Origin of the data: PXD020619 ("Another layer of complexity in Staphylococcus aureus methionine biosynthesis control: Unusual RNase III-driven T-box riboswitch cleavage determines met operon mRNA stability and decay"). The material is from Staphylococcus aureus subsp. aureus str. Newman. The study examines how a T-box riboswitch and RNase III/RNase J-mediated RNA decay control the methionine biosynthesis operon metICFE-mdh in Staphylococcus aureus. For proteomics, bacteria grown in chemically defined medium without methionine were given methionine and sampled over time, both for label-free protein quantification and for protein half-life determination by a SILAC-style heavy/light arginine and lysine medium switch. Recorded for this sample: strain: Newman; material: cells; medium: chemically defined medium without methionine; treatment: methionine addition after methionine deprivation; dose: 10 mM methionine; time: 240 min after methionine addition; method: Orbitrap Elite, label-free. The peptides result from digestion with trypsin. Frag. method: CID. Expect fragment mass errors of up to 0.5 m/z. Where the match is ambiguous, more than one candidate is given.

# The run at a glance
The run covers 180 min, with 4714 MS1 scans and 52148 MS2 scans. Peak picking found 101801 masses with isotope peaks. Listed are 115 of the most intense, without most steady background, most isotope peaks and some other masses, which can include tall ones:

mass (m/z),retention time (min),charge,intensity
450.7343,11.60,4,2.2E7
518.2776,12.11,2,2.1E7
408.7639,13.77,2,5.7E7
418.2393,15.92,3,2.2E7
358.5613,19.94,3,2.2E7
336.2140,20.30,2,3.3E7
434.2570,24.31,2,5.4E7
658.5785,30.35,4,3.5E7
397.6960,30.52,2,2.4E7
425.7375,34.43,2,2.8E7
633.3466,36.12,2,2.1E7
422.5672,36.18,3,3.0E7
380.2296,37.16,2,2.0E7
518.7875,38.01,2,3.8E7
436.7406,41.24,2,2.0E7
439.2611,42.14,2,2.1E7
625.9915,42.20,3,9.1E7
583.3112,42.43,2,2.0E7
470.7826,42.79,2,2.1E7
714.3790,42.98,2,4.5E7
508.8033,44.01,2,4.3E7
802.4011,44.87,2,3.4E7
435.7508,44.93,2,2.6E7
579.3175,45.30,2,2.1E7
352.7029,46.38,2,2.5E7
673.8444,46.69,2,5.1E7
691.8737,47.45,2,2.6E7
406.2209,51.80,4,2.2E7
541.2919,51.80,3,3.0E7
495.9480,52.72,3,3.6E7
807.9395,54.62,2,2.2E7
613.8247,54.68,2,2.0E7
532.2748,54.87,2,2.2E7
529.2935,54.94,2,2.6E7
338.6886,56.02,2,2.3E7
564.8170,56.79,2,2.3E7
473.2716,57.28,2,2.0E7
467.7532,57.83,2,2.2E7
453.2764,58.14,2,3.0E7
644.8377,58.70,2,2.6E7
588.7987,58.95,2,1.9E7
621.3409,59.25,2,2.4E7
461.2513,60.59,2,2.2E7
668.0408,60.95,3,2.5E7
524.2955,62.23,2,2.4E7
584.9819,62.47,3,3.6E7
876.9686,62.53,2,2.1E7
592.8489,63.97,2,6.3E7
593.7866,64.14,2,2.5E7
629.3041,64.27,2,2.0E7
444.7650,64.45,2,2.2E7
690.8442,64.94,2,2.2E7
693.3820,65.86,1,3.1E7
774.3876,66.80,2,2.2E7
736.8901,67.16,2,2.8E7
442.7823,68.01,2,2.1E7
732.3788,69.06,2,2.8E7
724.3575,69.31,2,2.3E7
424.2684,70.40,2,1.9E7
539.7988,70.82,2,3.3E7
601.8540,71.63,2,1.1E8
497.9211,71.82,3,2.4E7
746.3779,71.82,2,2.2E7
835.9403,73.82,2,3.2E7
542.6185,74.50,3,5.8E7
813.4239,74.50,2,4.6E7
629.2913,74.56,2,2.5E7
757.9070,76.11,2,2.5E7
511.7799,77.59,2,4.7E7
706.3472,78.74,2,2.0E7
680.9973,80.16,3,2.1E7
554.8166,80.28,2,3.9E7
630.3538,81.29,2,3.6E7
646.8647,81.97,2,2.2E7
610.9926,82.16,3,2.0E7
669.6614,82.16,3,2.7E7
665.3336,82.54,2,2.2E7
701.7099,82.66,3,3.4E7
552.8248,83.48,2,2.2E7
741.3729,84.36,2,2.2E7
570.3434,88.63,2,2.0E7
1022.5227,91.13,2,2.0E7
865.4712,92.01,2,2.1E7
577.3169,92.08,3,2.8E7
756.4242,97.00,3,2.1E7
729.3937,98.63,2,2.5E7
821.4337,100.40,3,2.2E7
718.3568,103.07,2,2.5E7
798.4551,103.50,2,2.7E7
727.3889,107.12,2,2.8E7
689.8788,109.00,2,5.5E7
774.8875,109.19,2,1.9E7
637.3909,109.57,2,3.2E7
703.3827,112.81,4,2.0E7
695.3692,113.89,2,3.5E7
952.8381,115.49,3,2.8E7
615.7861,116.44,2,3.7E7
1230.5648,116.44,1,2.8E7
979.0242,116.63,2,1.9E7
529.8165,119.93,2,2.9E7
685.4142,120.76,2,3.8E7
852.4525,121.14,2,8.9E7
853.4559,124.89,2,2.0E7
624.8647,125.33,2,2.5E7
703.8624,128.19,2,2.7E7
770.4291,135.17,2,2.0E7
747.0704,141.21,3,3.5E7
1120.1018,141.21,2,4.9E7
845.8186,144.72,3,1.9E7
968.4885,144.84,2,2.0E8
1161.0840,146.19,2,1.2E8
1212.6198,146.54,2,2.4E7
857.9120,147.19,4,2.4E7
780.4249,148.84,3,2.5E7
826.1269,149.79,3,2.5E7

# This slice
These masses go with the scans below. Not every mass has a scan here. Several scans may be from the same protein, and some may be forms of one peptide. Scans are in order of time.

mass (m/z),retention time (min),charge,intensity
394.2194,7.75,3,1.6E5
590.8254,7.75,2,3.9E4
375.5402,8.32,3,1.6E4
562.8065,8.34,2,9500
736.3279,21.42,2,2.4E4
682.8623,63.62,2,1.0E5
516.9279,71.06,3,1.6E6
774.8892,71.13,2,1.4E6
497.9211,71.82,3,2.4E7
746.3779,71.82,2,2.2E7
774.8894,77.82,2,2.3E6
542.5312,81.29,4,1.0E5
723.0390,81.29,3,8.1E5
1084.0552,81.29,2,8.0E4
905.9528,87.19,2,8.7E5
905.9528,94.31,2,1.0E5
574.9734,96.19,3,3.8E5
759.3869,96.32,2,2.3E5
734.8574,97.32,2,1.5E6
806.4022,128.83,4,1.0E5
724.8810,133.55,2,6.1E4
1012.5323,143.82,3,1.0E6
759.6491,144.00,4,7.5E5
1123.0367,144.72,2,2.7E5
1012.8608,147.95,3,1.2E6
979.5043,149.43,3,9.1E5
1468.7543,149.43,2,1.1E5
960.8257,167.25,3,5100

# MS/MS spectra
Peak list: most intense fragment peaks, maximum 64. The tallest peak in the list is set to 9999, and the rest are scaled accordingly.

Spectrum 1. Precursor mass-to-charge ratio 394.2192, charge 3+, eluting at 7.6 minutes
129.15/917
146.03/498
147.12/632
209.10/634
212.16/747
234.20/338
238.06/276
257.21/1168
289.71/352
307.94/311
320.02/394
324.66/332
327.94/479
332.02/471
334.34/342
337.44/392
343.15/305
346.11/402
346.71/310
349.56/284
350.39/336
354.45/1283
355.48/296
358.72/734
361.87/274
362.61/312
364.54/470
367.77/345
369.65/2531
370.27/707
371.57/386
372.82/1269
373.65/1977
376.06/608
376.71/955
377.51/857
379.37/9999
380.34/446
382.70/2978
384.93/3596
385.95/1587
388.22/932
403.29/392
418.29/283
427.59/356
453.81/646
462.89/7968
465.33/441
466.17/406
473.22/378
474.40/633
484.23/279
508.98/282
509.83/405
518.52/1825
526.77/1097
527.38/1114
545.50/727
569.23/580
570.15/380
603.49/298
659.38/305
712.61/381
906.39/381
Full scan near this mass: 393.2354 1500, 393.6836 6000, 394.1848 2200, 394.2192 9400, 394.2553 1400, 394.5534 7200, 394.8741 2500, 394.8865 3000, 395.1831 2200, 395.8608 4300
Ions assigned: 147.12 y1 | 257.21 b2 | 289.71 b5 2+ | 354.45 b6 2+ | 388.22 precursor-H2O 3+ | 403.29 y4 | 462.89 y9 2+ | 465.33 b4 | 474.40 y5 | 526.77 y10 2+ | 603.49 y6
Interpretation: [Carbamidomethyl]-AQAHIEAGAKK (good, 85%) or other (speculative, 15%)

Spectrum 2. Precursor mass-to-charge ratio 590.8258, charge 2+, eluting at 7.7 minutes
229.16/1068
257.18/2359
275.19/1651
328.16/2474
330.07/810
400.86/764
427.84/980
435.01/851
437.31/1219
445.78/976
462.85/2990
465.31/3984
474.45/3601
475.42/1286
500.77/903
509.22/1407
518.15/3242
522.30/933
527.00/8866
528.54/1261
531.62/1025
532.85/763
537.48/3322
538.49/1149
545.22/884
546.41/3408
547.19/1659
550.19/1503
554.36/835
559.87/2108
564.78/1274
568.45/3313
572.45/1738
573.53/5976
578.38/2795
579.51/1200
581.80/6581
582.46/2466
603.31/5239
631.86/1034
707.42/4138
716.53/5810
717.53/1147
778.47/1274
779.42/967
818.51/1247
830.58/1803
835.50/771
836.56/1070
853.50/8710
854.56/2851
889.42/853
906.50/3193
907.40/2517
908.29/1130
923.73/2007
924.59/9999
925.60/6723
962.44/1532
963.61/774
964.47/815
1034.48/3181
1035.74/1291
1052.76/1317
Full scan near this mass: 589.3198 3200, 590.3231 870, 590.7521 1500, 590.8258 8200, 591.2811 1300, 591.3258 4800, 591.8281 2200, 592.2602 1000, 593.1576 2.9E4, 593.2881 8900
Same neutral mass as scan 1, in a different charge state and at about the same time. Recurring here: scan 1's b2, b4, y5, y6, y9 2+ and y10 2+.
Ions assigned: 229.16 a2 | 257.18 b2 | 275.19 y2 | 328.16 b3 | 437.31 a4 | 462.85 y9 2+ | 465.31 b4 | 474.45 y5 | 475.42 y5 iso1 | 527.00 y10 2+ | 578.38 b5 | 579.51 b5 iso1 | 581.80 precursor-H2O 2+ | 603.31 y6 | 707.42 b6 | 716.53 y7 | 717.53 y7 iso1 | 778.47 b7 | 818.51 b8-NH3 | 836.56 y8-NH3 | 853.50 y8 | 854.56 y8 iso1 | 889.42 b9-NH3 | 906.50 b9 | 924.59 y9 | 925.60 y9 iso1 | 1034.48 b10 | 1052.76 y10
Interpretation: [Carbamidomethyl]-AQAHIEAGAKK (good, 85%) or other (speculative, 15%)

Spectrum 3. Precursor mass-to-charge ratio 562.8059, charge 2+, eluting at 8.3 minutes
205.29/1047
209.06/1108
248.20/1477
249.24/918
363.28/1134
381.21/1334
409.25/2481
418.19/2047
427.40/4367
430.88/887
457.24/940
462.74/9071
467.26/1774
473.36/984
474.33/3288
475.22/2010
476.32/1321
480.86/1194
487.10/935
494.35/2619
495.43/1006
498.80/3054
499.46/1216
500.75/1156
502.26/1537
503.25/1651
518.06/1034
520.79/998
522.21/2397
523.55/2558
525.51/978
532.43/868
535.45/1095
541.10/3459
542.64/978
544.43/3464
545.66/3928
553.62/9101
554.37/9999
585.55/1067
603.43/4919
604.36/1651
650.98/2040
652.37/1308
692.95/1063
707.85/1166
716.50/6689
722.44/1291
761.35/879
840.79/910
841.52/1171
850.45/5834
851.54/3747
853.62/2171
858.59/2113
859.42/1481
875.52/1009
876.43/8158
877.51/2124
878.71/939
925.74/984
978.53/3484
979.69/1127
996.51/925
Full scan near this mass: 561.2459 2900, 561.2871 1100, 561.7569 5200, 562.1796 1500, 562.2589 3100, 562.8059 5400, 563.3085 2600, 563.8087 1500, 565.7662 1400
Against scan 1, the neutral mass is about 56.04 Da lighter. The peaks in common include scan 1's y5, y6 and y9 2+. Shifted by that mass: scan 1's b4 to 409.25.
Ions assigned: 381.21 a4 | 409.25 b4 | 427.40 y8 2+ | 462.74 y9 2+ | 474.33 y5 | 494.35 a5 | 522.21 b5 | 553.62 precursor-H2O 2+ | 603.43 y6 | 604.36 y6 iso1 | 716.50 y7 | 722.44 b7 | 761.35 b8-H2O | 850.45 b9 | 851.54 b9 iso1 | 853.62 y8 | 978.53 b10 | 979.69 b10 iso1
Interpretation: AQ[Deamidated]AHIEAGAKK (firm, 98%)

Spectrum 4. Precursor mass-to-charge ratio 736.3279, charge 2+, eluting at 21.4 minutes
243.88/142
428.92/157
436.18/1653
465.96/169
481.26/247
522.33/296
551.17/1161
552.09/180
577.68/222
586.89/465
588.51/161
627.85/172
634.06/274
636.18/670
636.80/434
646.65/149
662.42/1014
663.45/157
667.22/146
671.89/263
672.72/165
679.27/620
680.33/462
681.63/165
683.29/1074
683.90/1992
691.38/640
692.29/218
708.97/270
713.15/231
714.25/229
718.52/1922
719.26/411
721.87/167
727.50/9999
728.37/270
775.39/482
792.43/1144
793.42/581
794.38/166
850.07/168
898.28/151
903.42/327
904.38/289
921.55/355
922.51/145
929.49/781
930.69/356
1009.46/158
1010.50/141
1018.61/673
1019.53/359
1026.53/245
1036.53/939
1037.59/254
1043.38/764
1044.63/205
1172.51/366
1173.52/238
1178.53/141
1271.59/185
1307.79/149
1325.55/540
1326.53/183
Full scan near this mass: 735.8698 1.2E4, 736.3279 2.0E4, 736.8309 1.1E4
Ions assigned: 436.18 y3 | 522.33 y8 2+ | 551.17 y4 | 552.09 y4 iso1 | 586.89 y9 2+ | 671.89 y11 2+ | 679.27 y5 | 680.33 b6 | 727.50 precursor-H2O 2+ | 792.43 y6 | 793.42 b7 | 794.38 b7 iso1 | 903.42 b8-H2O | 921.55 b8 | 922.51 b8 iso1 | 929.49 y7 | 1018.61 b9-H2O | 1026.53 y8-NH3 | 1036.53 b9 | 1037.59 b9 iso1 | 1043.38 y8 | 1172.51 y9 | 1173.52 y9 iso1 | 1178.53 b10-H2O
Interpretation: EAVENHLQDC[Carbamidomethyl]EK (firm, 99%)

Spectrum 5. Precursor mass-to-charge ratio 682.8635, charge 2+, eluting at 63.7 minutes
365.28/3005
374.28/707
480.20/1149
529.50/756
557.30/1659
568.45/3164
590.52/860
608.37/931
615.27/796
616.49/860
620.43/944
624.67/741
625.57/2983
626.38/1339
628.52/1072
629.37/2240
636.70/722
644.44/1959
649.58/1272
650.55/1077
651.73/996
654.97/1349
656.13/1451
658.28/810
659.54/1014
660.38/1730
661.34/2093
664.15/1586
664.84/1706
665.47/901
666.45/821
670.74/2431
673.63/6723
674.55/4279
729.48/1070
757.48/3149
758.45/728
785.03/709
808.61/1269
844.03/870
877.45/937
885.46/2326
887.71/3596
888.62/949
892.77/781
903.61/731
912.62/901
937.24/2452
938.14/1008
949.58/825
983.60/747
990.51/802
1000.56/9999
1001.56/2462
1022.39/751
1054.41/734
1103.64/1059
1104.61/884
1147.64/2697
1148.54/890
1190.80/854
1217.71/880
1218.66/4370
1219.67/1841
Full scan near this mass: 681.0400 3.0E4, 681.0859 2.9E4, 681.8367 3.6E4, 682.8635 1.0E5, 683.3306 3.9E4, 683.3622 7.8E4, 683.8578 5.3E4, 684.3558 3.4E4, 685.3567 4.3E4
Ions assigned: 365.28 y3 | 480.20 y4 | 529.50 a5 | 557.30 b5 | 608.37 y5 | 644.44 b6 | 673.63 precursor-H2O 2+ | 729.48 a7 | 757.48 b7 | 758.45 b7 iso1 | 808.61 y7 | 885.46 b8 | 903.61 y8-H2O | 983.60 b9-NH3 | 1000.56 b9 | 1001.56 b9 iso1 | 1147.64 b10 | 1148.54 b10 iso1 | 1218.66 b11 | 1219.67 b11 iso1
Interpretation: RGETLSIQDFAK (firm, 99%)

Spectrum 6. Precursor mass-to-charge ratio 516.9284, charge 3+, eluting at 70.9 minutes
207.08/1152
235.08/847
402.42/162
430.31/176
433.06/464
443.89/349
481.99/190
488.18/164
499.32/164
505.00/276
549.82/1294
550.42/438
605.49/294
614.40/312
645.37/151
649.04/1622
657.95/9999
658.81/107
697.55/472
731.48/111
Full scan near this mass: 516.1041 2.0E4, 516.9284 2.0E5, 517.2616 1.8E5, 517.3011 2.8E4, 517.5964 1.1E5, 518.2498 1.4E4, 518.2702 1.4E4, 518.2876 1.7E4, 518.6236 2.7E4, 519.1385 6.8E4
Ions assigned: 207.08 a2 | 235.08 b2 | 443.89 y7 2+ | 549.82 y9 2+ | 605.49 y10-H2O 2+ | 614.40 y10 2+ | 649.04 y11-H2O 2+ | 657.95 y11 2+
Interpretation: SFSEPDASK[Carbamidomethyl]LPWK (fair, 65%) or other (speculative, 35%)

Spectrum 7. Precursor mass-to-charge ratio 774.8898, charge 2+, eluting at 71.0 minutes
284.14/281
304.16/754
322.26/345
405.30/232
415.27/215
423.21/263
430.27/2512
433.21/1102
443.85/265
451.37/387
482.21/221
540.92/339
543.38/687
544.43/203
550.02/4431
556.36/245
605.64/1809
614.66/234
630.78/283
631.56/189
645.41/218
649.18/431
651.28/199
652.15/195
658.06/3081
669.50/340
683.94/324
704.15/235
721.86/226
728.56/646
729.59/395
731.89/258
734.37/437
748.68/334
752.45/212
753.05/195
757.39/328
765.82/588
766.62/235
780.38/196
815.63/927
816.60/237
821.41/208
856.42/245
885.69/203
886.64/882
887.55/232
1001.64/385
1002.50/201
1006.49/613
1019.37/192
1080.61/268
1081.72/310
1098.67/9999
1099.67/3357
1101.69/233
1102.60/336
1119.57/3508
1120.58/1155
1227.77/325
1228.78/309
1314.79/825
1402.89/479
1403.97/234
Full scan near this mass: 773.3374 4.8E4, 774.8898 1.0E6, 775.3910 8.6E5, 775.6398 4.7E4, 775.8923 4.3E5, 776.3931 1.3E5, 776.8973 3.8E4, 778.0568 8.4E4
Ions assigned: 304.16 b3-H2O | 322.26 b3 | 423.21 a4 | 430.27 y3 | 433.21 b4-H2O | 443.85 y7 2+ | 451.37 b4 | 543.38 y4 | 544.43 y4 iso1 | 550.02 y9 2+ | 605.64 y10-H2O 2+ | 645.41 b6-H2O | 658.06 y11 2+ | 728.56 y5 | 729.59 y5 iso1 | 734.37 b7 | 815.63 y6 | 816.60 y6 iso1 | 821.41 b8 | 886.64 y7 | 887.55 y7 iso1 | 1001.64 y8 | 1002.50 y8 iso1 | 1006.49 b9 | 1080.61 y9-H2O | 1081.72 y9-NH3 | 1098.67 y9 | 1099.67 y9 iso1 | 1101.69 b10-H2O | 1102.60 b10-NH3 | 1119.57 b10 | 1120.58 b10 iso1 | 1227.77 y10 | 1228.78 y10 iso1 | 1314.79 y11 | 1402.89 b12 | 1403.97 b12 iso1
Interpretation: SFSEPDASK[Carbamidomethyl]LPWK (good, 90%)

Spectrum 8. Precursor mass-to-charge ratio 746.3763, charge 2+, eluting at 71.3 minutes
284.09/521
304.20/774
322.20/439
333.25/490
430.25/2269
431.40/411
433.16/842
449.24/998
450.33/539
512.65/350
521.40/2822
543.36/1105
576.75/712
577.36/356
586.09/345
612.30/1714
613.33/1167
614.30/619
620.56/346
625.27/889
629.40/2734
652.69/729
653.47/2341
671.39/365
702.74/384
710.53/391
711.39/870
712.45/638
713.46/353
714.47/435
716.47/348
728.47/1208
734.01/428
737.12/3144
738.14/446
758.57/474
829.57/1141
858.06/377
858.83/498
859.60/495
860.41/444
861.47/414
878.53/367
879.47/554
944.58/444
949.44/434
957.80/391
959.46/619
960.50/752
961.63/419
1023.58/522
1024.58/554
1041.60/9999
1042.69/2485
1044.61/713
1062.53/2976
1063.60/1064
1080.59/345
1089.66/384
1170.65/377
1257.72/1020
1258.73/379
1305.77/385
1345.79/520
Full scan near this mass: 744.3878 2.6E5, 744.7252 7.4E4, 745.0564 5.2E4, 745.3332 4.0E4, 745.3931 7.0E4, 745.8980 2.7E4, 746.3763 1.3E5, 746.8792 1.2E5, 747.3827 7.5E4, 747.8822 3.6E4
Compared with scan 7, the neutral mass is about 57.03 Da lighter. Shared peaks include scan 7's b3, y3 and y4. Shifted by that mass: scan 7's b9 to 949.44, b10 to 1062.53, b12 to 1345.79, y5 to 671.39, y6 to 758.57.
Ions assigned: 304.20 b3-H2O | 322.20 b3 | 333.25 y2 | 430.25 y3 | 431.40 y3 iso1 | 433.16 b4-H2O | 521.40 y9 2+ | 543.36 y4 | 629.40 y11 2+ | 653.47 y5-H2O | 671.39 y5 | 737.12 precursor-H2O 2+ | 758.57 y6 | 829.57 y7 | 944.58 y8 | 949.44 b9 | 1023.58 y9-H2O | 1024.58 y9-NH3 | 1041.60 y9 | 1042.69 y9 iso1 | 1044.61 b10-H2O | 1062.53 b10 | 1063.60 b10 iso1 | 1170.65 y10 | 1257.72 y11 | 1258.73 y11 iso1 | 1345.79 b12
Interpretation: SFSEPDASKLPWK (firm, 99%)

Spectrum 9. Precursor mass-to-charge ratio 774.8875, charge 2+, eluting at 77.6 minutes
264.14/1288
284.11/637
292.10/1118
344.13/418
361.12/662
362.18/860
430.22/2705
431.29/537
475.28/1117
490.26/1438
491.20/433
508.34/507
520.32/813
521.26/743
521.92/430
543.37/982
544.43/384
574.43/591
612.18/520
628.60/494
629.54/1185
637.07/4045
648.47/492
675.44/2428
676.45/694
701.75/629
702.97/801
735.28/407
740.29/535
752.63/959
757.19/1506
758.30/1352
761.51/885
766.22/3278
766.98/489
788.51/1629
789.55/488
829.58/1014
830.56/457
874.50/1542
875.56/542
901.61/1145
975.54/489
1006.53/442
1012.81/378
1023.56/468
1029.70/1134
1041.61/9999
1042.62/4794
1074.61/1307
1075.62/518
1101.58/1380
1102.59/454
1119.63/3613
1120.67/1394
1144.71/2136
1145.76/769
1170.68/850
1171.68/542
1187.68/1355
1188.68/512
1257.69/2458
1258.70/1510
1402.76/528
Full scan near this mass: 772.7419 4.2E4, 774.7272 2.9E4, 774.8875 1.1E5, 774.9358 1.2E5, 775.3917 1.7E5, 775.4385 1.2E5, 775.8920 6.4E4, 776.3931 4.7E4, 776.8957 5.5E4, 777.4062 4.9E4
The same precursor as scan 7, but 7 min later. A modification may sit on another residue here, which would move the fragments between the two sites. Recurring here: scan 7's b9, b10, b12, y3 and y4.
Ions assigned: 264.14 a2 | 292.10 b2 | 361.12 b3-H2O | 362.18 b3-NH3 | 430.22 y3 | 431.29 y3 iso1 | 490.26 b4-H2O | 508.34 b4 | 543.37 y4 | 544.43 y4 iso1 | 629.54 y11 2+ | 702.97 y12 2+ | 766.22 precursor-H2O 2+ | 829.58 y7 | 830.56 y7 iso1 | 1006.53 b9 | 1023.56 y9-H2O | 1041.61 y9 | 1042.62 y9 iso1 | 1101.58 b10-H2O | 1119.63 b10 | 1120.67 b10 iso1 | 1170.68 y10 | 1171.68 y10 iso1 | 1257.69 y11 | 1258.70 y11 iso1 | 1402.76 b12
Interpretation: [Carbamidomethyl]-SFSEPDASKLPWK (fair, 75%) or other (speculative, 25%)

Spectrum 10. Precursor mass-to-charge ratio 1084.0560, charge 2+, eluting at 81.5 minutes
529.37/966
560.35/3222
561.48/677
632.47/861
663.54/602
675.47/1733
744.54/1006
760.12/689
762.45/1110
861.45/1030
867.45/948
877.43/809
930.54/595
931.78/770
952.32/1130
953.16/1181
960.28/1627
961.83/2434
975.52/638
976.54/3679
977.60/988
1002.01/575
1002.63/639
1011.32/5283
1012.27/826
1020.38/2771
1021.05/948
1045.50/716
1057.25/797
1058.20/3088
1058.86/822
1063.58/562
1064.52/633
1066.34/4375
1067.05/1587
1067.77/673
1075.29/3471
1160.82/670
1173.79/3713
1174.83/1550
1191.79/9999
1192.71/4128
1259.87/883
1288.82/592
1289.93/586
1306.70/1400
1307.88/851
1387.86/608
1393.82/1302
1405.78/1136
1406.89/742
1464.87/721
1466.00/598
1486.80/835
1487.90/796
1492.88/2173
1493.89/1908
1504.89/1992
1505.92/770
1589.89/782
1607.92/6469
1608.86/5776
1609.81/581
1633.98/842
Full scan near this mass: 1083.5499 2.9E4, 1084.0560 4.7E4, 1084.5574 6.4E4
Ions assigned: 560.35 y5 | 561.48 y5 iso1 | 663.54 b6 | 675.47 y6 | 744.54 b7-H2O | 762.45 b7 | 861.45 b8 | 867.45 y16 2+ | 930.54 y8 | 931.78 y17 2+ | 960.28 y18 2+ | 961.83 b18 2+ | 976.54 b9 | 977.60 b9 iso1 | 1075.29 precursor-H2O 2+ | 1191.79 y11 | 1192.71 y11 iso1 | 1288.82 y12-H2O | 1289.93 y12-H2O iso1 | 1306.70 y12 | 1307.88 y12 iso1 | 1387.86 y13-H2O | 1393.82 b13 | 1405.78 y13 | 1406.89 y13 iso1 | 1464.87 a14 | 1486.80 y14-H2O | 1492.88 b14 | 1493.89 b14 iso1 | 1504.89 y14 | 1505.92 y14 iso1 | 1589.89 b15-H2O | 1607.92 b15 | 1608.86 b15 iso1 | 1633.98 y15
Interpretation: FTGEVEVVDGGFRVN[Deamidated]GKEVK (firm, 98%)

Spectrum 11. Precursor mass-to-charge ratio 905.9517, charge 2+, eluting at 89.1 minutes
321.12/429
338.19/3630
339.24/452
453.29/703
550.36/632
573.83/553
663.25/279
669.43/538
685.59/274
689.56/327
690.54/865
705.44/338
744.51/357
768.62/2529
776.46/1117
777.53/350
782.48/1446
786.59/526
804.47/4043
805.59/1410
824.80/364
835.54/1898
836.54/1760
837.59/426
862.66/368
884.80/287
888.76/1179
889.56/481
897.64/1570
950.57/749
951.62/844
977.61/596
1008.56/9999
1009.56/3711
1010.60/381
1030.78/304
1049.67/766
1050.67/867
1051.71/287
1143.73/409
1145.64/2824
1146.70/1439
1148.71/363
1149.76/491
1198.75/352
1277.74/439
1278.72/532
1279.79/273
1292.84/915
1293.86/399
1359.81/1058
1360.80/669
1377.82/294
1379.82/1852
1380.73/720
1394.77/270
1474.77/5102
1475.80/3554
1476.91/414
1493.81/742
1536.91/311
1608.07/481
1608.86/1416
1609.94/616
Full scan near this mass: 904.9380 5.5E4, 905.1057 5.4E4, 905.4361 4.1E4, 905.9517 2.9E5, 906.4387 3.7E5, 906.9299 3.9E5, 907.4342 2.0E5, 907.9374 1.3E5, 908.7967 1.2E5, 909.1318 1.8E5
Ions assigned: none made
Interpretation: not identified

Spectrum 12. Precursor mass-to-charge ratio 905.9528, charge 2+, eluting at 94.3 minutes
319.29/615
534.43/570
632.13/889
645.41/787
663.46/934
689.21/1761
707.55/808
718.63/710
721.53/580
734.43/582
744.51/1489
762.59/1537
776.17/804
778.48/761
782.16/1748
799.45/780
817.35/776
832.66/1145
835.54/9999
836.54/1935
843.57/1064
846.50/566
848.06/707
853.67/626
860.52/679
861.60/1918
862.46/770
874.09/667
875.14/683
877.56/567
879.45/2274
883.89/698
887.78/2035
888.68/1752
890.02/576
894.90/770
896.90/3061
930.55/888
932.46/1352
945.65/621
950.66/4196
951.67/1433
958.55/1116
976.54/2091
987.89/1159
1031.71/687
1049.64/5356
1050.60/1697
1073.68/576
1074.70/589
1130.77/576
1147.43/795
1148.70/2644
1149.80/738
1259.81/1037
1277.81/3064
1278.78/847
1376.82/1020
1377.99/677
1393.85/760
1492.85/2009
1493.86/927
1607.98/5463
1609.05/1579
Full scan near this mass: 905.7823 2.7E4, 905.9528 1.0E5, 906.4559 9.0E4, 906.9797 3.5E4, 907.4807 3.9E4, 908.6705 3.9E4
Relative to scan 10, the neutral mass is about 356.21 Da lighter. The peaks in common include that scan's b6, b7, b8, b9, b13, b14 and b15. Shifted by that mass: that scan's y6 to 319.29 (y3 here), y11 to 835.54 (y8 here), y12 to 950.66 (y9 here), y13 to 1049.64 (y10 here), y14 to 1148.70 (y11 here).
Ions assigned: 319.29 y3 | 534.43 b5 | 645.41 b6-H2O | 663.46 b6 | 689.21 y13 2+ | 721.53 y6 | 734.43 a7 | 744.51 b7-H2O | 762.59 b7 | 778.48 y7 | 782.16 y15 2+ | 832.66 y16 2+ | 835.54 y8 | 836.54 y8 iso1 | 843.57 b8-H2O | 861.60 b8 | 862.46 b8 iso1 | 896.90 precursor-H2O 2+ | 950.66 y9 | 951.67 y9 iso1 | 958.55 b9-H2O | 976.54 b9 | 1031.71 y10-H2O | 1049.64 y10 | 1050.60 y10 iso1 | 1130.77 y11-H2O | 1148.70 y11 | 1149.80 y11 iso1 | 1259.81 y12-H2O | 1277.81 y12 | 1278.78 y12 iso1 | 1376.82 y13 | 1377.99 y13 iso1 | 1393.85 b13 | 1492.85 b14 | 1493.86 b14 iso1 | 1607.98 b15 | 1609.05 b15 iso1
Interpretation: FTGEVEVVDGGFRVN[Deamidated]GK (firm, 98%)

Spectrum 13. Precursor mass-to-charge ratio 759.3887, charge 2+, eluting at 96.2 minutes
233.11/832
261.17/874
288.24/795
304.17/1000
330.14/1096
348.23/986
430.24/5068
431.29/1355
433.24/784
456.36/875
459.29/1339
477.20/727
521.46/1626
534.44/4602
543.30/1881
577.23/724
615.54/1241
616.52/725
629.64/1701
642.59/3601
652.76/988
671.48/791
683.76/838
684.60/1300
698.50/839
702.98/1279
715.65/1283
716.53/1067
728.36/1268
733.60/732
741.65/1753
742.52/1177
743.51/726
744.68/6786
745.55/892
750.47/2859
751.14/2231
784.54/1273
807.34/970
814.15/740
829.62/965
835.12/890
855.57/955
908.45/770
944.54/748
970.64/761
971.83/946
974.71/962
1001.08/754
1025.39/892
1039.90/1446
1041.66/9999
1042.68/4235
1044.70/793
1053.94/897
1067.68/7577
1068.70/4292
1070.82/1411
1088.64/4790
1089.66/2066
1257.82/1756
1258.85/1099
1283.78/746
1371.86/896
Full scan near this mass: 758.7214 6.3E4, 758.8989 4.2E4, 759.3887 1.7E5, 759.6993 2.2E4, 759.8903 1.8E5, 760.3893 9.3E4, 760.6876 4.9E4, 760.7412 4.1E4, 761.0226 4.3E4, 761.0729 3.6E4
Relative to scan 8, the neutral mass is about 26.02 Da heavier. Recurring here: scan 8's y3, y4, y7, y8, y9, y9 2+, y11 and y11 2+. Shifted by that mass: that scan's b3 to 348.23, b10 to 1088.64, b12 to 1371.86.
Ions assigned: 233.11 a2 | 261.17 b2 | 330.14 b3-H2O | 348.23 b3 | 430.24 y3 | 431.29 y3 iso1 | 459.29 b4-H2O | 477.20 b4 | 521.46 y9 2+ | 543.30 y4 | 629.64 y11 2+ | 702.98 y12 2+ | 750.47 precursor-H2O 2+ | 829.62 y7 | 944.54 y8 | 1041.66 y9 | 1042.68 y9 iso1 | 1088.64 b10 | 1089.66 b10 iso1 | 1257.82 y11 | 1258.85 y11 iso1 | 1371.86 b12
Interpretation: [Delta:H(2)C(2)]-SFSEPDASKLPWK (tentative, 60%) or other (tentative, 40%)

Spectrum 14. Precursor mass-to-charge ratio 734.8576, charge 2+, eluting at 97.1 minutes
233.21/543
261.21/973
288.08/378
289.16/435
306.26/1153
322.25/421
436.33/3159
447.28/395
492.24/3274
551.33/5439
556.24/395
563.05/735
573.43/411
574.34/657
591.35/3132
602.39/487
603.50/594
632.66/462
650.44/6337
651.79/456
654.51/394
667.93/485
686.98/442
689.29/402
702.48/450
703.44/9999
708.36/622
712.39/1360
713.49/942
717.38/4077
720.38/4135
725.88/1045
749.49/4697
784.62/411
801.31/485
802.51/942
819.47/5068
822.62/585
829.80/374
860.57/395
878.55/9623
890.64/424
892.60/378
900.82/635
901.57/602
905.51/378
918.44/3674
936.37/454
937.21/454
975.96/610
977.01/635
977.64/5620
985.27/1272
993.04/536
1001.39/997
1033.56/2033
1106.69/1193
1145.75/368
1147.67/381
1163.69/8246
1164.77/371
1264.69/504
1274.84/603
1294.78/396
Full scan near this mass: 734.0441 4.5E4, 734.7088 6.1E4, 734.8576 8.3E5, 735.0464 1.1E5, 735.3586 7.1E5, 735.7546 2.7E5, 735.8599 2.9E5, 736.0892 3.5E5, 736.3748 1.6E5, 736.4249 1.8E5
Ions assigned: 289.16 b2-NH3 | 306.26 b2 | 322.25 y2 | 436.33 y4 | 492.24 b4 | 551.33 y5 | 591.35 b5 | 650.44 y6 | 702.48 b6-H2O | 720.38 b6 | 725.88 precursor-H2O 2+ | 749.49 y7 | 819.47 b7 | 860.57 y8-H2O | 878.55 y8 | 890.64 a8 | 918.44 b8 | 977.64 y9 | 1033.56 b9 | 1106.69 y10 | 1147.67 b11 | 1163.69 y11 | 1164.77 y11 iso1 | 1264.69 y12 | 1294.78 b12
Interpretation: [Carbamidomethyl]-FTGEVEVVDGGFR (good, 85%) or other (speculative, 15%)

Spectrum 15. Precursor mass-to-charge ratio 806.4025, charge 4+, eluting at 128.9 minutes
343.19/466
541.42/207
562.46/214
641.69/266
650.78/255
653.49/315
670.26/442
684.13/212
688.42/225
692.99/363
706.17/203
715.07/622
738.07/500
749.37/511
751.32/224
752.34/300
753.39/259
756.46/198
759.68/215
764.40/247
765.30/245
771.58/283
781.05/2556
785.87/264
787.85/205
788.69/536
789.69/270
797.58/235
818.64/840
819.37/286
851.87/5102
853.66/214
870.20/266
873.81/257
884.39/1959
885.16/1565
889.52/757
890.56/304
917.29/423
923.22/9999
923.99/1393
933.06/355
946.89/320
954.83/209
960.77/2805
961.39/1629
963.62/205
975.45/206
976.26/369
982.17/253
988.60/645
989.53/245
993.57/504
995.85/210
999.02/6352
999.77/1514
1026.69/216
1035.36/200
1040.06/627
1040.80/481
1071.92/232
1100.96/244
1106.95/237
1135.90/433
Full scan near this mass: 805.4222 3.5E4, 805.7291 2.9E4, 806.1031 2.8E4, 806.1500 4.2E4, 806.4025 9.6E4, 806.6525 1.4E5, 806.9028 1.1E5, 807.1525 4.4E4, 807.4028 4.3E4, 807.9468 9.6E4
Ions assigned: 343.19 b3 | 670.26 b6 | 751.32 b7-H2O | 752.34 b7-NH3 | 781.05 y21 3+ | 818.64 y22 3+ | 851.87 y23 3+ | 884.39 y24 3+ | 923.22 y25 3+ | 946.89 y17 2+ | 960.77 y26 3+ | 975.45 y18 2+
Interpretation: DLNIDVVLEC[Carbamidomethyl]TGFYTDKDKAQAHIEAGAK as its M+1 isotope (firm, 99%)

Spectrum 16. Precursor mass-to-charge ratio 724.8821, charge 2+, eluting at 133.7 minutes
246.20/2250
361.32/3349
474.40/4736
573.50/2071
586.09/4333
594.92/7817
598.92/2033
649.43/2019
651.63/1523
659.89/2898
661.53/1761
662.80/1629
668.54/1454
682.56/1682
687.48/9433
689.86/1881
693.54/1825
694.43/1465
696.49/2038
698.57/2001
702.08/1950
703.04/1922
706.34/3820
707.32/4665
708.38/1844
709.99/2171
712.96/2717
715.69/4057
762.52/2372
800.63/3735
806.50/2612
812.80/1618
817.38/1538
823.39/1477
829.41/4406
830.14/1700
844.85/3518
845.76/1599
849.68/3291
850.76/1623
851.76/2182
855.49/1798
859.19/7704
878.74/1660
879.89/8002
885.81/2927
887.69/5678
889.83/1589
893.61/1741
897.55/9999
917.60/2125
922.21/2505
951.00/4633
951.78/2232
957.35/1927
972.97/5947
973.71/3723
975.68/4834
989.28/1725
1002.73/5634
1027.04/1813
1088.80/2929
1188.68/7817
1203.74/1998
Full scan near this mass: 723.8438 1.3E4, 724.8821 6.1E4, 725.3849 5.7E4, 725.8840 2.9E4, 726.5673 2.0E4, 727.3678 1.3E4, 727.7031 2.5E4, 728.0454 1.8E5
Ions assigned: 246.20 y2 | 361.32 y3 | 474.40 y4 | 573.50 y5 | 594.92 y10 2+ | 649.43 b5 | 668.54 y11 2+ | 687.48 y6 | 715.69 precursor-H2O 2+ | 762.52 b6 | 800.63 y7 | 887.69 y8 | 975.68 b8 | 1002.73 y9 | 1088.80 b9 | 1188.68 y10 | 1203.74 b10
Interpretation: LFWDSLNVIDAR (firm, 99%)

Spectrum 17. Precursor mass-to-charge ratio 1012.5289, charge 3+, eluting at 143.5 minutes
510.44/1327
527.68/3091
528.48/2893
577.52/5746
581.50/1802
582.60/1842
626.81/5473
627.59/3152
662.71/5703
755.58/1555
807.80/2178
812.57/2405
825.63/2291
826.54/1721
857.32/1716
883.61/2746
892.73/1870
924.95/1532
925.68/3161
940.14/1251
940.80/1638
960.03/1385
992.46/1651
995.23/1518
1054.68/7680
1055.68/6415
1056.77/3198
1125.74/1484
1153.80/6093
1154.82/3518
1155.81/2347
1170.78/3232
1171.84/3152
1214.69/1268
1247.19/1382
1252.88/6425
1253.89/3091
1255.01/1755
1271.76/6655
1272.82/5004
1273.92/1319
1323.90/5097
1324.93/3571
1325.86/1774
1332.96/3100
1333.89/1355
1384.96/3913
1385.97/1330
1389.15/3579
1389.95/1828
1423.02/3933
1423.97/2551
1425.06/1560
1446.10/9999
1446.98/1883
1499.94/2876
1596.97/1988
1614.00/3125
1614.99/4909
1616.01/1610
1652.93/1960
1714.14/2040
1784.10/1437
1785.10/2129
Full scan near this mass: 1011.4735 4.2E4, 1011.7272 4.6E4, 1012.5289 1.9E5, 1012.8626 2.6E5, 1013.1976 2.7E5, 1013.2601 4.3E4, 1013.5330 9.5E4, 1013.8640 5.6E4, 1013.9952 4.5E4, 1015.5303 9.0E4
Ions assigned: 510.44 y4 or b4-NH3 | 577.52 b10 2+ | 581.50 y5 | 662.71 b12 2+ | 755.58 b6 | 807.80 y14 2+ | 812.57 b7 | 825.63 y7 | 857.32 y15 2+ | 892.73 y16 2+ | 925.68 b8 | 940.80 y8 | 1054.68 b9 | 1055.68 y9 | 1056.77 y9 iso1 | 1153.80 b10 | 1154.82 b10 iso1 | 1170.78 y10 | 1252.88 b11 | 1253.89 b11 iso1 | 1271.76 y11 | 1272.82 y11 iso1 | 1323.90 b12 | 1324.93 b12 iso1 | 1384.96 y12 | 1385.97 y12 iso1 | 1389.15 b25 2+ | 1423.02 b13 | 1423.97 b13 iso1 | 1499.94 y13 | 1596.97 y14-NH3 | 1614.00 y14 | 1784.10 y16
Interpretation: RIQEVEGLEVVAVNDLTDDDMLAHLLK (firm, 99%)

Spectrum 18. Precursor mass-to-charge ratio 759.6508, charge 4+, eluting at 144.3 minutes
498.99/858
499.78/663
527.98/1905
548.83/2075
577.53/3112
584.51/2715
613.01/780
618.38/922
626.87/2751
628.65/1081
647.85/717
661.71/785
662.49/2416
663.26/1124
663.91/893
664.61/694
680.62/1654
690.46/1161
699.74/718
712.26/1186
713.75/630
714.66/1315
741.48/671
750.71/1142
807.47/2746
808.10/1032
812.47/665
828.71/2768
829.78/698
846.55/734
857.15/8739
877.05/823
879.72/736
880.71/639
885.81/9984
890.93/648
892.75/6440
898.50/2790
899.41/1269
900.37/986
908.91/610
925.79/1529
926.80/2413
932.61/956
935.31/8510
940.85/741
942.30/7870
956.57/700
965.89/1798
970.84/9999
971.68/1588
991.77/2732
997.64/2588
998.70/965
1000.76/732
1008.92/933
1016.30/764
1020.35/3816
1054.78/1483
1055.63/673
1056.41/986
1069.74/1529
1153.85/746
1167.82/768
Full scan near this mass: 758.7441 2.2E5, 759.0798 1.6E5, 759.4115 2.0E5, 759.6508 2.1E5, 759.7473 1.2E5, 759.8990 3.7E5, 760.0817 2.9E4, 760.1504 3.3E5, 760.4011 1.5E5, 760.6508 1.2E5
Same neutral mass as scan 17, in a different charge state. Recurring here: that scan's b7, b10 2+, b12 2+, y15 2+ and y16 2+.
Ions assigned: 527.98 b9 2+ | 577.53 b10 2+ | 626.87 b11 2+ | 628.65 y17 3+ | 662.49 b12 2+ | 712.26 b13 2+ | 750.71 y13 2+ | 807.47 y14 2+ or y7-H2O | 812.47 b7 | 857.15 y15 2+ | 892.75 y16 2+ | 942.30 y17 2+ | 991.77 y18 2+ | 1056.41 y19 2+
Interpretation: RIQEVEGLEVVAVNDLTDDDMLAHLLK (good, 90%)

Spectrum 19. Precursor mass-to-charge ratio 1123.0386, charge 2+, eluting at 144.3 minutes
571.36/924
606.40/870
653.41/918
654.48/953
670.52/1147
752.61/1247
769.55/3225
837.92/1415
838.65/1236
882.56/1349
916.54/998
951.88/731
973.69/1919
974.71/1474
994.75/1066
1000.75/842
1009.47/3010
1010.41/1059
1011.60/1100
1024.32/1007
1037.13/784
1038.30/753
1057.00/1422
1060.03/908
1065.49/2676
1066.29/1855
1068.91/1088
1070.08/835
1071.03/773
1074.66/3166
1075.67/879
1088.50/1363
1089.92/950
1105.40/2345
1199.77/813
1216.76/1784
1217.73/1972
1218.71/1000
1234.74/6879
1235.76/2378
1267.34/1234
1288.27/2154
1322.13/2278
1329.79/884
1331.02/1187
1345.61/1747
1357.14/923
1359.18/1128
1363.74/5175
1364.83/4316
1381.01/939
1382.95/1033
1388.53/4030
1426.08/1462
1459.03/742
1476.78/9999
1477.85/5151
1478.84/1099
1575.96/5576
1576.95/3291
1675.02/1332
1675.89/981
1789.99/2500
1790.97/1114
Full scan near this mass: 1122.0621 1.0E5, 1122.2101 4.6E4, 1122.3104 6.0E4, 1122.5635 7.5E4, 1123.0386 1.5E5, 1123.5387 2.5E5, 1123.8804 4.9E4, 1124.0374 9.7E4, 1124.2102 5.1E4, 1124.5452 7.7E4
Ions assigned: 571.36 b5 | 606.40 y5 | 653.41 b6-NH3 | 670.52 b6 | 752.61 b7-NH3 | 769.55 y6 or b7 | 882.56 b8 | 916.54 y7 | 951.88 y16 2+ | 973.69 y8 | 974.71 y8 iso1 | 1009.47 y17 2+ | 1011.60 b9 | 1074.66 y9 | 1075.67 y9 iso1 | 1234.74 y10 | 1235.76 y10 iso1 | 1329.79 b12 | 1363.74 y11 | 1364.83 y11 iso1 | 1459.03 b13-H2O | 1476.78 y12 | 1477.85 y12 iso1 | 1575.96 y13 | 1576.95 y13 iso1 | 1675.02 y14 | 1675.89 y14 iso1 | 1789.99 y15 | 1790.97 y15 iso1
Interpretation: DLNIDVVLEC[Carbamidomethyl]TGFYTDKDK (firm, 99%)

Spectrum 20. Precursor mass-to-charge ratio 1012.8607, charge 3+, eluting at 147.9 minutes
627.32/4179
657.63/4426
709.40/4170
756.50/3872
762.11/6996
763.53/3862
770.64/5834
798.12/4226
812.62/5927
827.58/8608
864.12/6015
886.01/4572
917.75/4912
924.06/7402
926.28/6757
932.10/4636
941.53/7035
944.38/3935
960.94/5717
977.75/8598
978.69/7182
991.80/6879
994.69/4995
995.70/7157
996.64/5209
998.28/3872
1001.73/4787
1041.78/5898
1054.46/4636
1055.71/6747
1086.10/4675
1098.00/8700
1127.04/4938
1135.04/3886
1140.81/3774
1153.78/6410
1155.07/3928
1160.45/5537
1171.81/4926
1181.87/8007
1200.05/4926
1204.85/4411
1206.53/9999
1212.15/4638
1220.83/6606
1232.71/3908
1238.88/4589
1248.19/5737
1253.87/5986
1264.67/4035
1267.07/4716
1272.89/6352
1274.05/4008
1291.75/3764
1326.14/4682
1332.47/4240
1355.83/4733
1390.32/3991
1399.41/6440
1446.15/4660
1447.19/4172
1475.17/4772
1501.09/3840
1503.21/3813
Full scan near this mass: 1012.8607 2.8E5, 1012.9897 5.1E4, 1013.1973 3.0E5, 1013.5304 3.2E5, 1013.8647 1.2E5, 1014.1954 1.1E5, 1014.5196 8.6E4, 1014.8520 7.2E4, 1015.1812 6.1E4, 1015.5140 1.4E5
Ions assigned: none made
Interpretation: no confident match

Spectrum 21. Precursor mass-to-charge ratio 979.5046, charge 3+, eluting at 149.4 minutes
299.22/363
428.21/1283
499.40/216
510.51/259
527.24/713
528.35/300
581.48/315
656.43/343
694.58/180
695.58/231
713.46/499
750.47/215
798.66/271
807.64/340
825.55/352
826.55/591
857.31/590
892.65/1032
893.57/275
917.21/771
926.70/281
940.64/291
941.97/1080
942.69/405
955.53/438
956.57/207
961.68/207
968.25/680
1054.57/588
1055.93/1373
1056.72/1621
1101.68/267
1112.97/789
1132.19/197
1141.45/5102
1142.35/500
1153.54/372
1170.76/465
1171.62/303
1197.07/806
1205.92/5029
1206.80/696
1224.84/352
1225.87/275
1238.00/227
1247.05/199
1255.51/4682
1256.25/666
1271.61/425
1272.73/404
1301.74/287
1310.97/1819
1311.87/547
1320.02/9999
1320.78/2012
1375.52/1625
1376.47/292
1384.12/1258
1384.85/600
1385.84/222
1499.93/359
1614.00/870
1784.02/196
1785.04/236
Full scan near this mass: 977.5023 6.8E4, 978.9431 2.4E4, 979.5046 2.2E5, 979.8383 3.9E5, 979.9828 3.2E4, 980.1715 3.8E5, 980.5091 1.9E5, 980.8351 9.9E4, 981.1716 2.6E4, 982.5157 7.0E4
Relative to scan 17, the neutral mass is about 99.07 Da lighter. The peaks in common include that scan's y10, y11, y12, y13, y14, y15 2+, y16 and y16 2+. Moved by the same mass: that scan's b6 to 656.43 (b5 here), b7 to 713.46 (b6 here), b8 to 826.55 (b7 here), b9 to 955.53 (b8 here), b10 to 1054.57 (b9 here).
Ions assigned: 299.22 b2 | 428.21 b3 | 499.40 a4 | 510.51 y4 | 527.24 b4 | 581.48 y5 | 656.43 b5 | 694.58 y6 | 695.58 b6-H2O | 713.46 b6 | 750.47 y13 2+ | 825.55 y7 | 826.55 b7 | 857.31 y15 2+ | 892.65 y16 2+ | 940.64 y8 | 941.97 y17 2+ or b17 2+ | 955.53 b8 | 956.57 b8 iso1 | 1054.57 b9 | 1055.93 y19 2+ or y9 | 1141.45 y21 2+ | 1170.76 y10 | 1171.62 y10 iso1 | 1197.07 y22-H2O 2+ or y22-NH3 2+ | 1205.92 y22 2+ | 1224.84 b11 | 1225.87 b11 iso1 | 1255.51 y23 2+ | 1271.61 y11 | 1272.73 y11 iso1 | 1310.97 y24-H2O 2+ | 1320.02 y24 2+ | 1384.12 y25 2+ | 1384.85 y12 | 1385.84 y12 iso1 | 1499.93 y13 | 1614.00 y14 | 1784.02 y16 | 1785.04 y16 iso1
Interpretation: [Carbamidomethyl]-IQEVEGLEVVAVNDLTDDDMLAHLLK (good, 90%)

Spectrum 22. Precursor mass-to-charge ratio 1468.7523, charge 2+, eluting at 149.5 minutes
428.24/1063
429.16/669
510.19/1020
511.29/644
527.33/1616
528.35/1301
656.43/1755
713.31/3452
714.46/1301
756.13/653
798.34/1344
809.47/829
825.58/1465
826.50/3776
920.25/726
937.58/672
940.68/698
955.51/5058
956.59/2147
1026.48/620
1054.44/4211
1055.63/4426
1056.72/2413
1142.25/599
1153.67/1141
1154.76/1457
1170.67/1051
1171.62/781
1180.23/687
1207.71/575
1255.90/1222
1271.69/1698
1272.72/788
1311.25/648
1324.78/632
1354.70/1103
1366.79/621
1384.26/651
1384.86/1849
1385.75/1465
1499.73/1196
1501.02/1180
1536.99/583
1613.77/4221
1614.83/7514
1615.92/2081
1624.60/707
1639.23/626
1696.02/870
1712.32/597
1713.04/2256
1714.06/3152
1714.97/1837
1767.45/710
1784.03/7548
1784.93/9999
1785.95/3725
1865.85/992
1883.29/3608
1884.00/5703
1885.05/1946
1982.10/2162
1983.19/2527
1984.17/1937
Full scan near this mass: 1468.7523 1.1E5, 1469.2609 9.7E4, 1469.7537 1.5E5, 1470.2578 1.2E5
Same neutral mass as scan 21, in a different charge state and at about the same time. Shared peaks include scan 21's y7, y8, y10, y11, y12, y13, y14 and y16.
Ions assigned: 428.24 b3 | 510.19 b4-NH3 or y4 | 527.33 b4 | 656.43 b5 | 713.31 b6 | 714.46 b6 iso1 | 798.34 a7 or y14-H2O 2+ | 809.47 b7-NH3 | 825.58 y7 | 826.50 b7 | 937.58 b8-H2O | 940.68 y8 | 955.51 b8 | 956.59 b8 iso1 | 1026.48 a9 | 1054.44 b9 | 1055.63 y9 | 1056.72 y9 iso1 | 1153.67 b10 | 1170.67 y10 | 1171.62 y10 iso1 | 1207.71 b11-NH3 | 1271.69 y11 | 1272.72 y11 iso1 | 1366.79 y12-H2O | 1384.86 y12 | 1385.75 y12 iso1 | 1499.73 y13 | 1613.77 y14 | 1696.02 y15-NH3 | 1713.04 y15 | 1784.03 y16 | 1784.93 y16 iso1 | 1865.85 y17-NH3 | 1883.29 y17 | 1982.10 y18 | 1983.19 y18 iso1
Interpretation: [Carbamidomethyl]-IQEVEGLEVVAVNDLTDDDMLAHLLK (fair, 70%) or other (speculative, 30%)

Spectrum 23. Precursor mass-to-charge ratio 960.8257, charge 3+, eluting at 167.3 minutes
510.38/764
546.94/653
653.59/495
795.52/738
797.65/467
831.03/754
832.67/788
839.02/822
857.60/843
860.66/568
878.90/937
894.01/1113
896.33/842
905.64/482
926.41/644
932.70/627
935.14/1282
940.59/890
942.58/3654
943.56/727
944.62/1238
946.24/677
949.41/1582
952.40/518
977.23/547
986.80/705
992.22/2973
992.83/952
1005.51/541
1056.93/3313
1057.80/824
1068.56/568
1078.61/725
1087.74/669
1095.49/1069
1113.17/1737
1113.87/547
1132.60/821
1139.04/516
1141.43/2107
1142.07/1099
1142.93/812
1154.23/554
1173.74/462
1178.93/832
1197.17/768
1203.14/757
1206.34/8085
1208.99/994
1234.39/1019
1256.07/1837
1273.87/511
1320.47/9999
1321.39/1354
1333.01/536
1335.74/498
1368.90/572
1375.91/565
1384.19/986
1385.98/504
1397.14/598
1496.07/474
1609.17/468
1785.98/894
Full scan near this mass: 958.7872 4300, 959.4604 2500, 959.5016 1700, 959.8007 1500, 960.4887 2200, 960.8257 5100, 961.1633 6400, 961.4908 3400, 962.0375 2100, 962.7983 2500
Relative to scan 21, the neutral mass is about 56.04 Da lighter. The peaks in common include that scan's y4, y8, y15 2+, y22 2+, y24 2+ and y25 2+. Moved by the same mass, divided by the ion's charge: scan 21's y21 2+ to 1113.17 (y20 2+ here).
Ions assigned: 510.38 y4 | 857.60 y15 2+ | 940.59 y8 | 942.58 y17 2+ | 992.22 y18 2+ | 1056.93 y19 2+ | 1068.56 a10 | 1078.61 b10-H2O | 1113.17 y20 2+ | 1132.60 y21-H2O 2+ | 1141.43 y21 2+ or b21-H2O 2+ | 1197.17 y22-H2O 2+ | 1206.34 y22 2+ | 1256.07 y23 2+ | 1320.47 y24 2+ | 1384.19 y25 2+
Interpretation: IQEVEGLEVVAVN[Deamidated]DLTDDDMLAHLLK (fair, 65%) or other (speculative, 35%)

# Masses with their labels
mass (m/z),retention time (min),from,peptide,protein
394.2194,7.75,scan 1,[Carbamidomethyl]-AQAHIEAGAKK,gapA
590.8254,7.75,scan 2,[Carbamidomethyl]-AQAHIEAGAKK,gapA
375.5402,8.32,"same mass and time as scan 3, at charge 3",AQ[Deamidated]AHIEAGAKK,gapA
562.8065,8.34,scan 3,AQ[Deamidated]AHIEAGAKK,gapA
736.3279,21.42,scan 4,EAVENHLQDC[Carbamidomethyl]EK,rsmA
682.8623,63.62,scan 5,RGETLSIQDFAK,rsmA
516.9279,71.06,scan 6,SFSEPDASK[Carbamidomethyl]LPWK (uncertain),"gapA, if the peptide is right"
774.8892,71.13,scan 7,SFSEPDASK[Carbamidomethyl]LPWK,gapA
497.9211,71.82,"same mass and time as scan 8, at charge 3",SFSEPDASKLPWK,gapA
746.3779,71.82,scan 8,SFSEPDASKLPWK,gapA
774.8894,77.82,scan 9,[Carbamidomethyl]-SFSEPDASKLPWK (uncertain),"gapA, if the peptide is right"
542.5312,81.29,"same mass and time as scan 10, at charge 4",FTGEVEVVDGGFRVN[Deamidated]GKEVK,gapA
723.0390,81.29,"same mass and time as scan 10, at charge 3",FTGEVEVVDGGFRVN[Deamidated]GKEVK,gapA
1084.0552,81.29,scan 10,FTGEVEVVDGGFRVN[Deamidated]GKEVK,gapA
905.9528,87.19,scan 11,unknown,-
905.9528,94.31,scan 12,FTGEVEVVDGGFRVN[Deamidated]GK,gapA
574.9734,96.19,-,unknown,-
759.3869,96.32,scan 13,[Delta:H(2)C(2)]-SFSEPDASKLPWK (uncertain),"gapA, if the peptide is right"
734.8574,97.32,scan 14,[Carbamidomethyl]-FTGEVEVVDGGFR,gapA
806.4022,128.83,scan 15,DLNIDVVLEC[Carbamidomethyl]TGFYTDKDKAQAHIEAGAK as its M+1 isotope,gapA
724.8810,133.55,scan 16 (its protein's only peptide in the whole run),LFWDSLNVIDAR,nos (rests on one peptide)
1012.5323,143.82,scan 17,RIQEVEGLEVVAVNDLTDDDMLAHLLK,gapA
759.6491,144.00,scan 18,RIQEVEGLEVVAVNDLTDDDMLAHLLK,gapA
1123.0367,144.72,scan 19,DLNIDVVLEC[Carbamidomethyl]TGFYTDKDK,gapA
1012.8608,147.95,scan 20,unknown,-
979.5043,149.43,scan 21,[Carbamidomethyl]-IQEVEGLEVVAVNDLTDDDMLAHLLK,gapA
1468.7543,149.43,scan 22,[Carbamidomethyl]-IQEVEGLEVVAVNDLTDDDMLAHLLK (uncertain),"gapA, if the peptide is right"
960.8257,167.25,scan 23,IQEVEGLEVVAVN[Deamidated]DLTDDDMLAHLLK (uncertain),"gapA, if the peptide is right"

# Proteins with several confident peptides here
- Scans 1, 2, 3, 7, 8, 10, 12, 14, 15, 17, 18, 19 and 21: 9 peptides of Glyceraldehyde-3-phosphate dehydrogenase (gapA, P0A038). These scans cover residues 20-46 and 54-116 of its 336 residues. Scans 6, 9, 13, 22 and 23 may belong here too.
- Scans 4 and 5: 2 peptides of Ribosomal RNA small subunit methyltransferase A (rsmA, A6QEE6). These scans cover residues 112-123 and 273-284 of its 297 residues.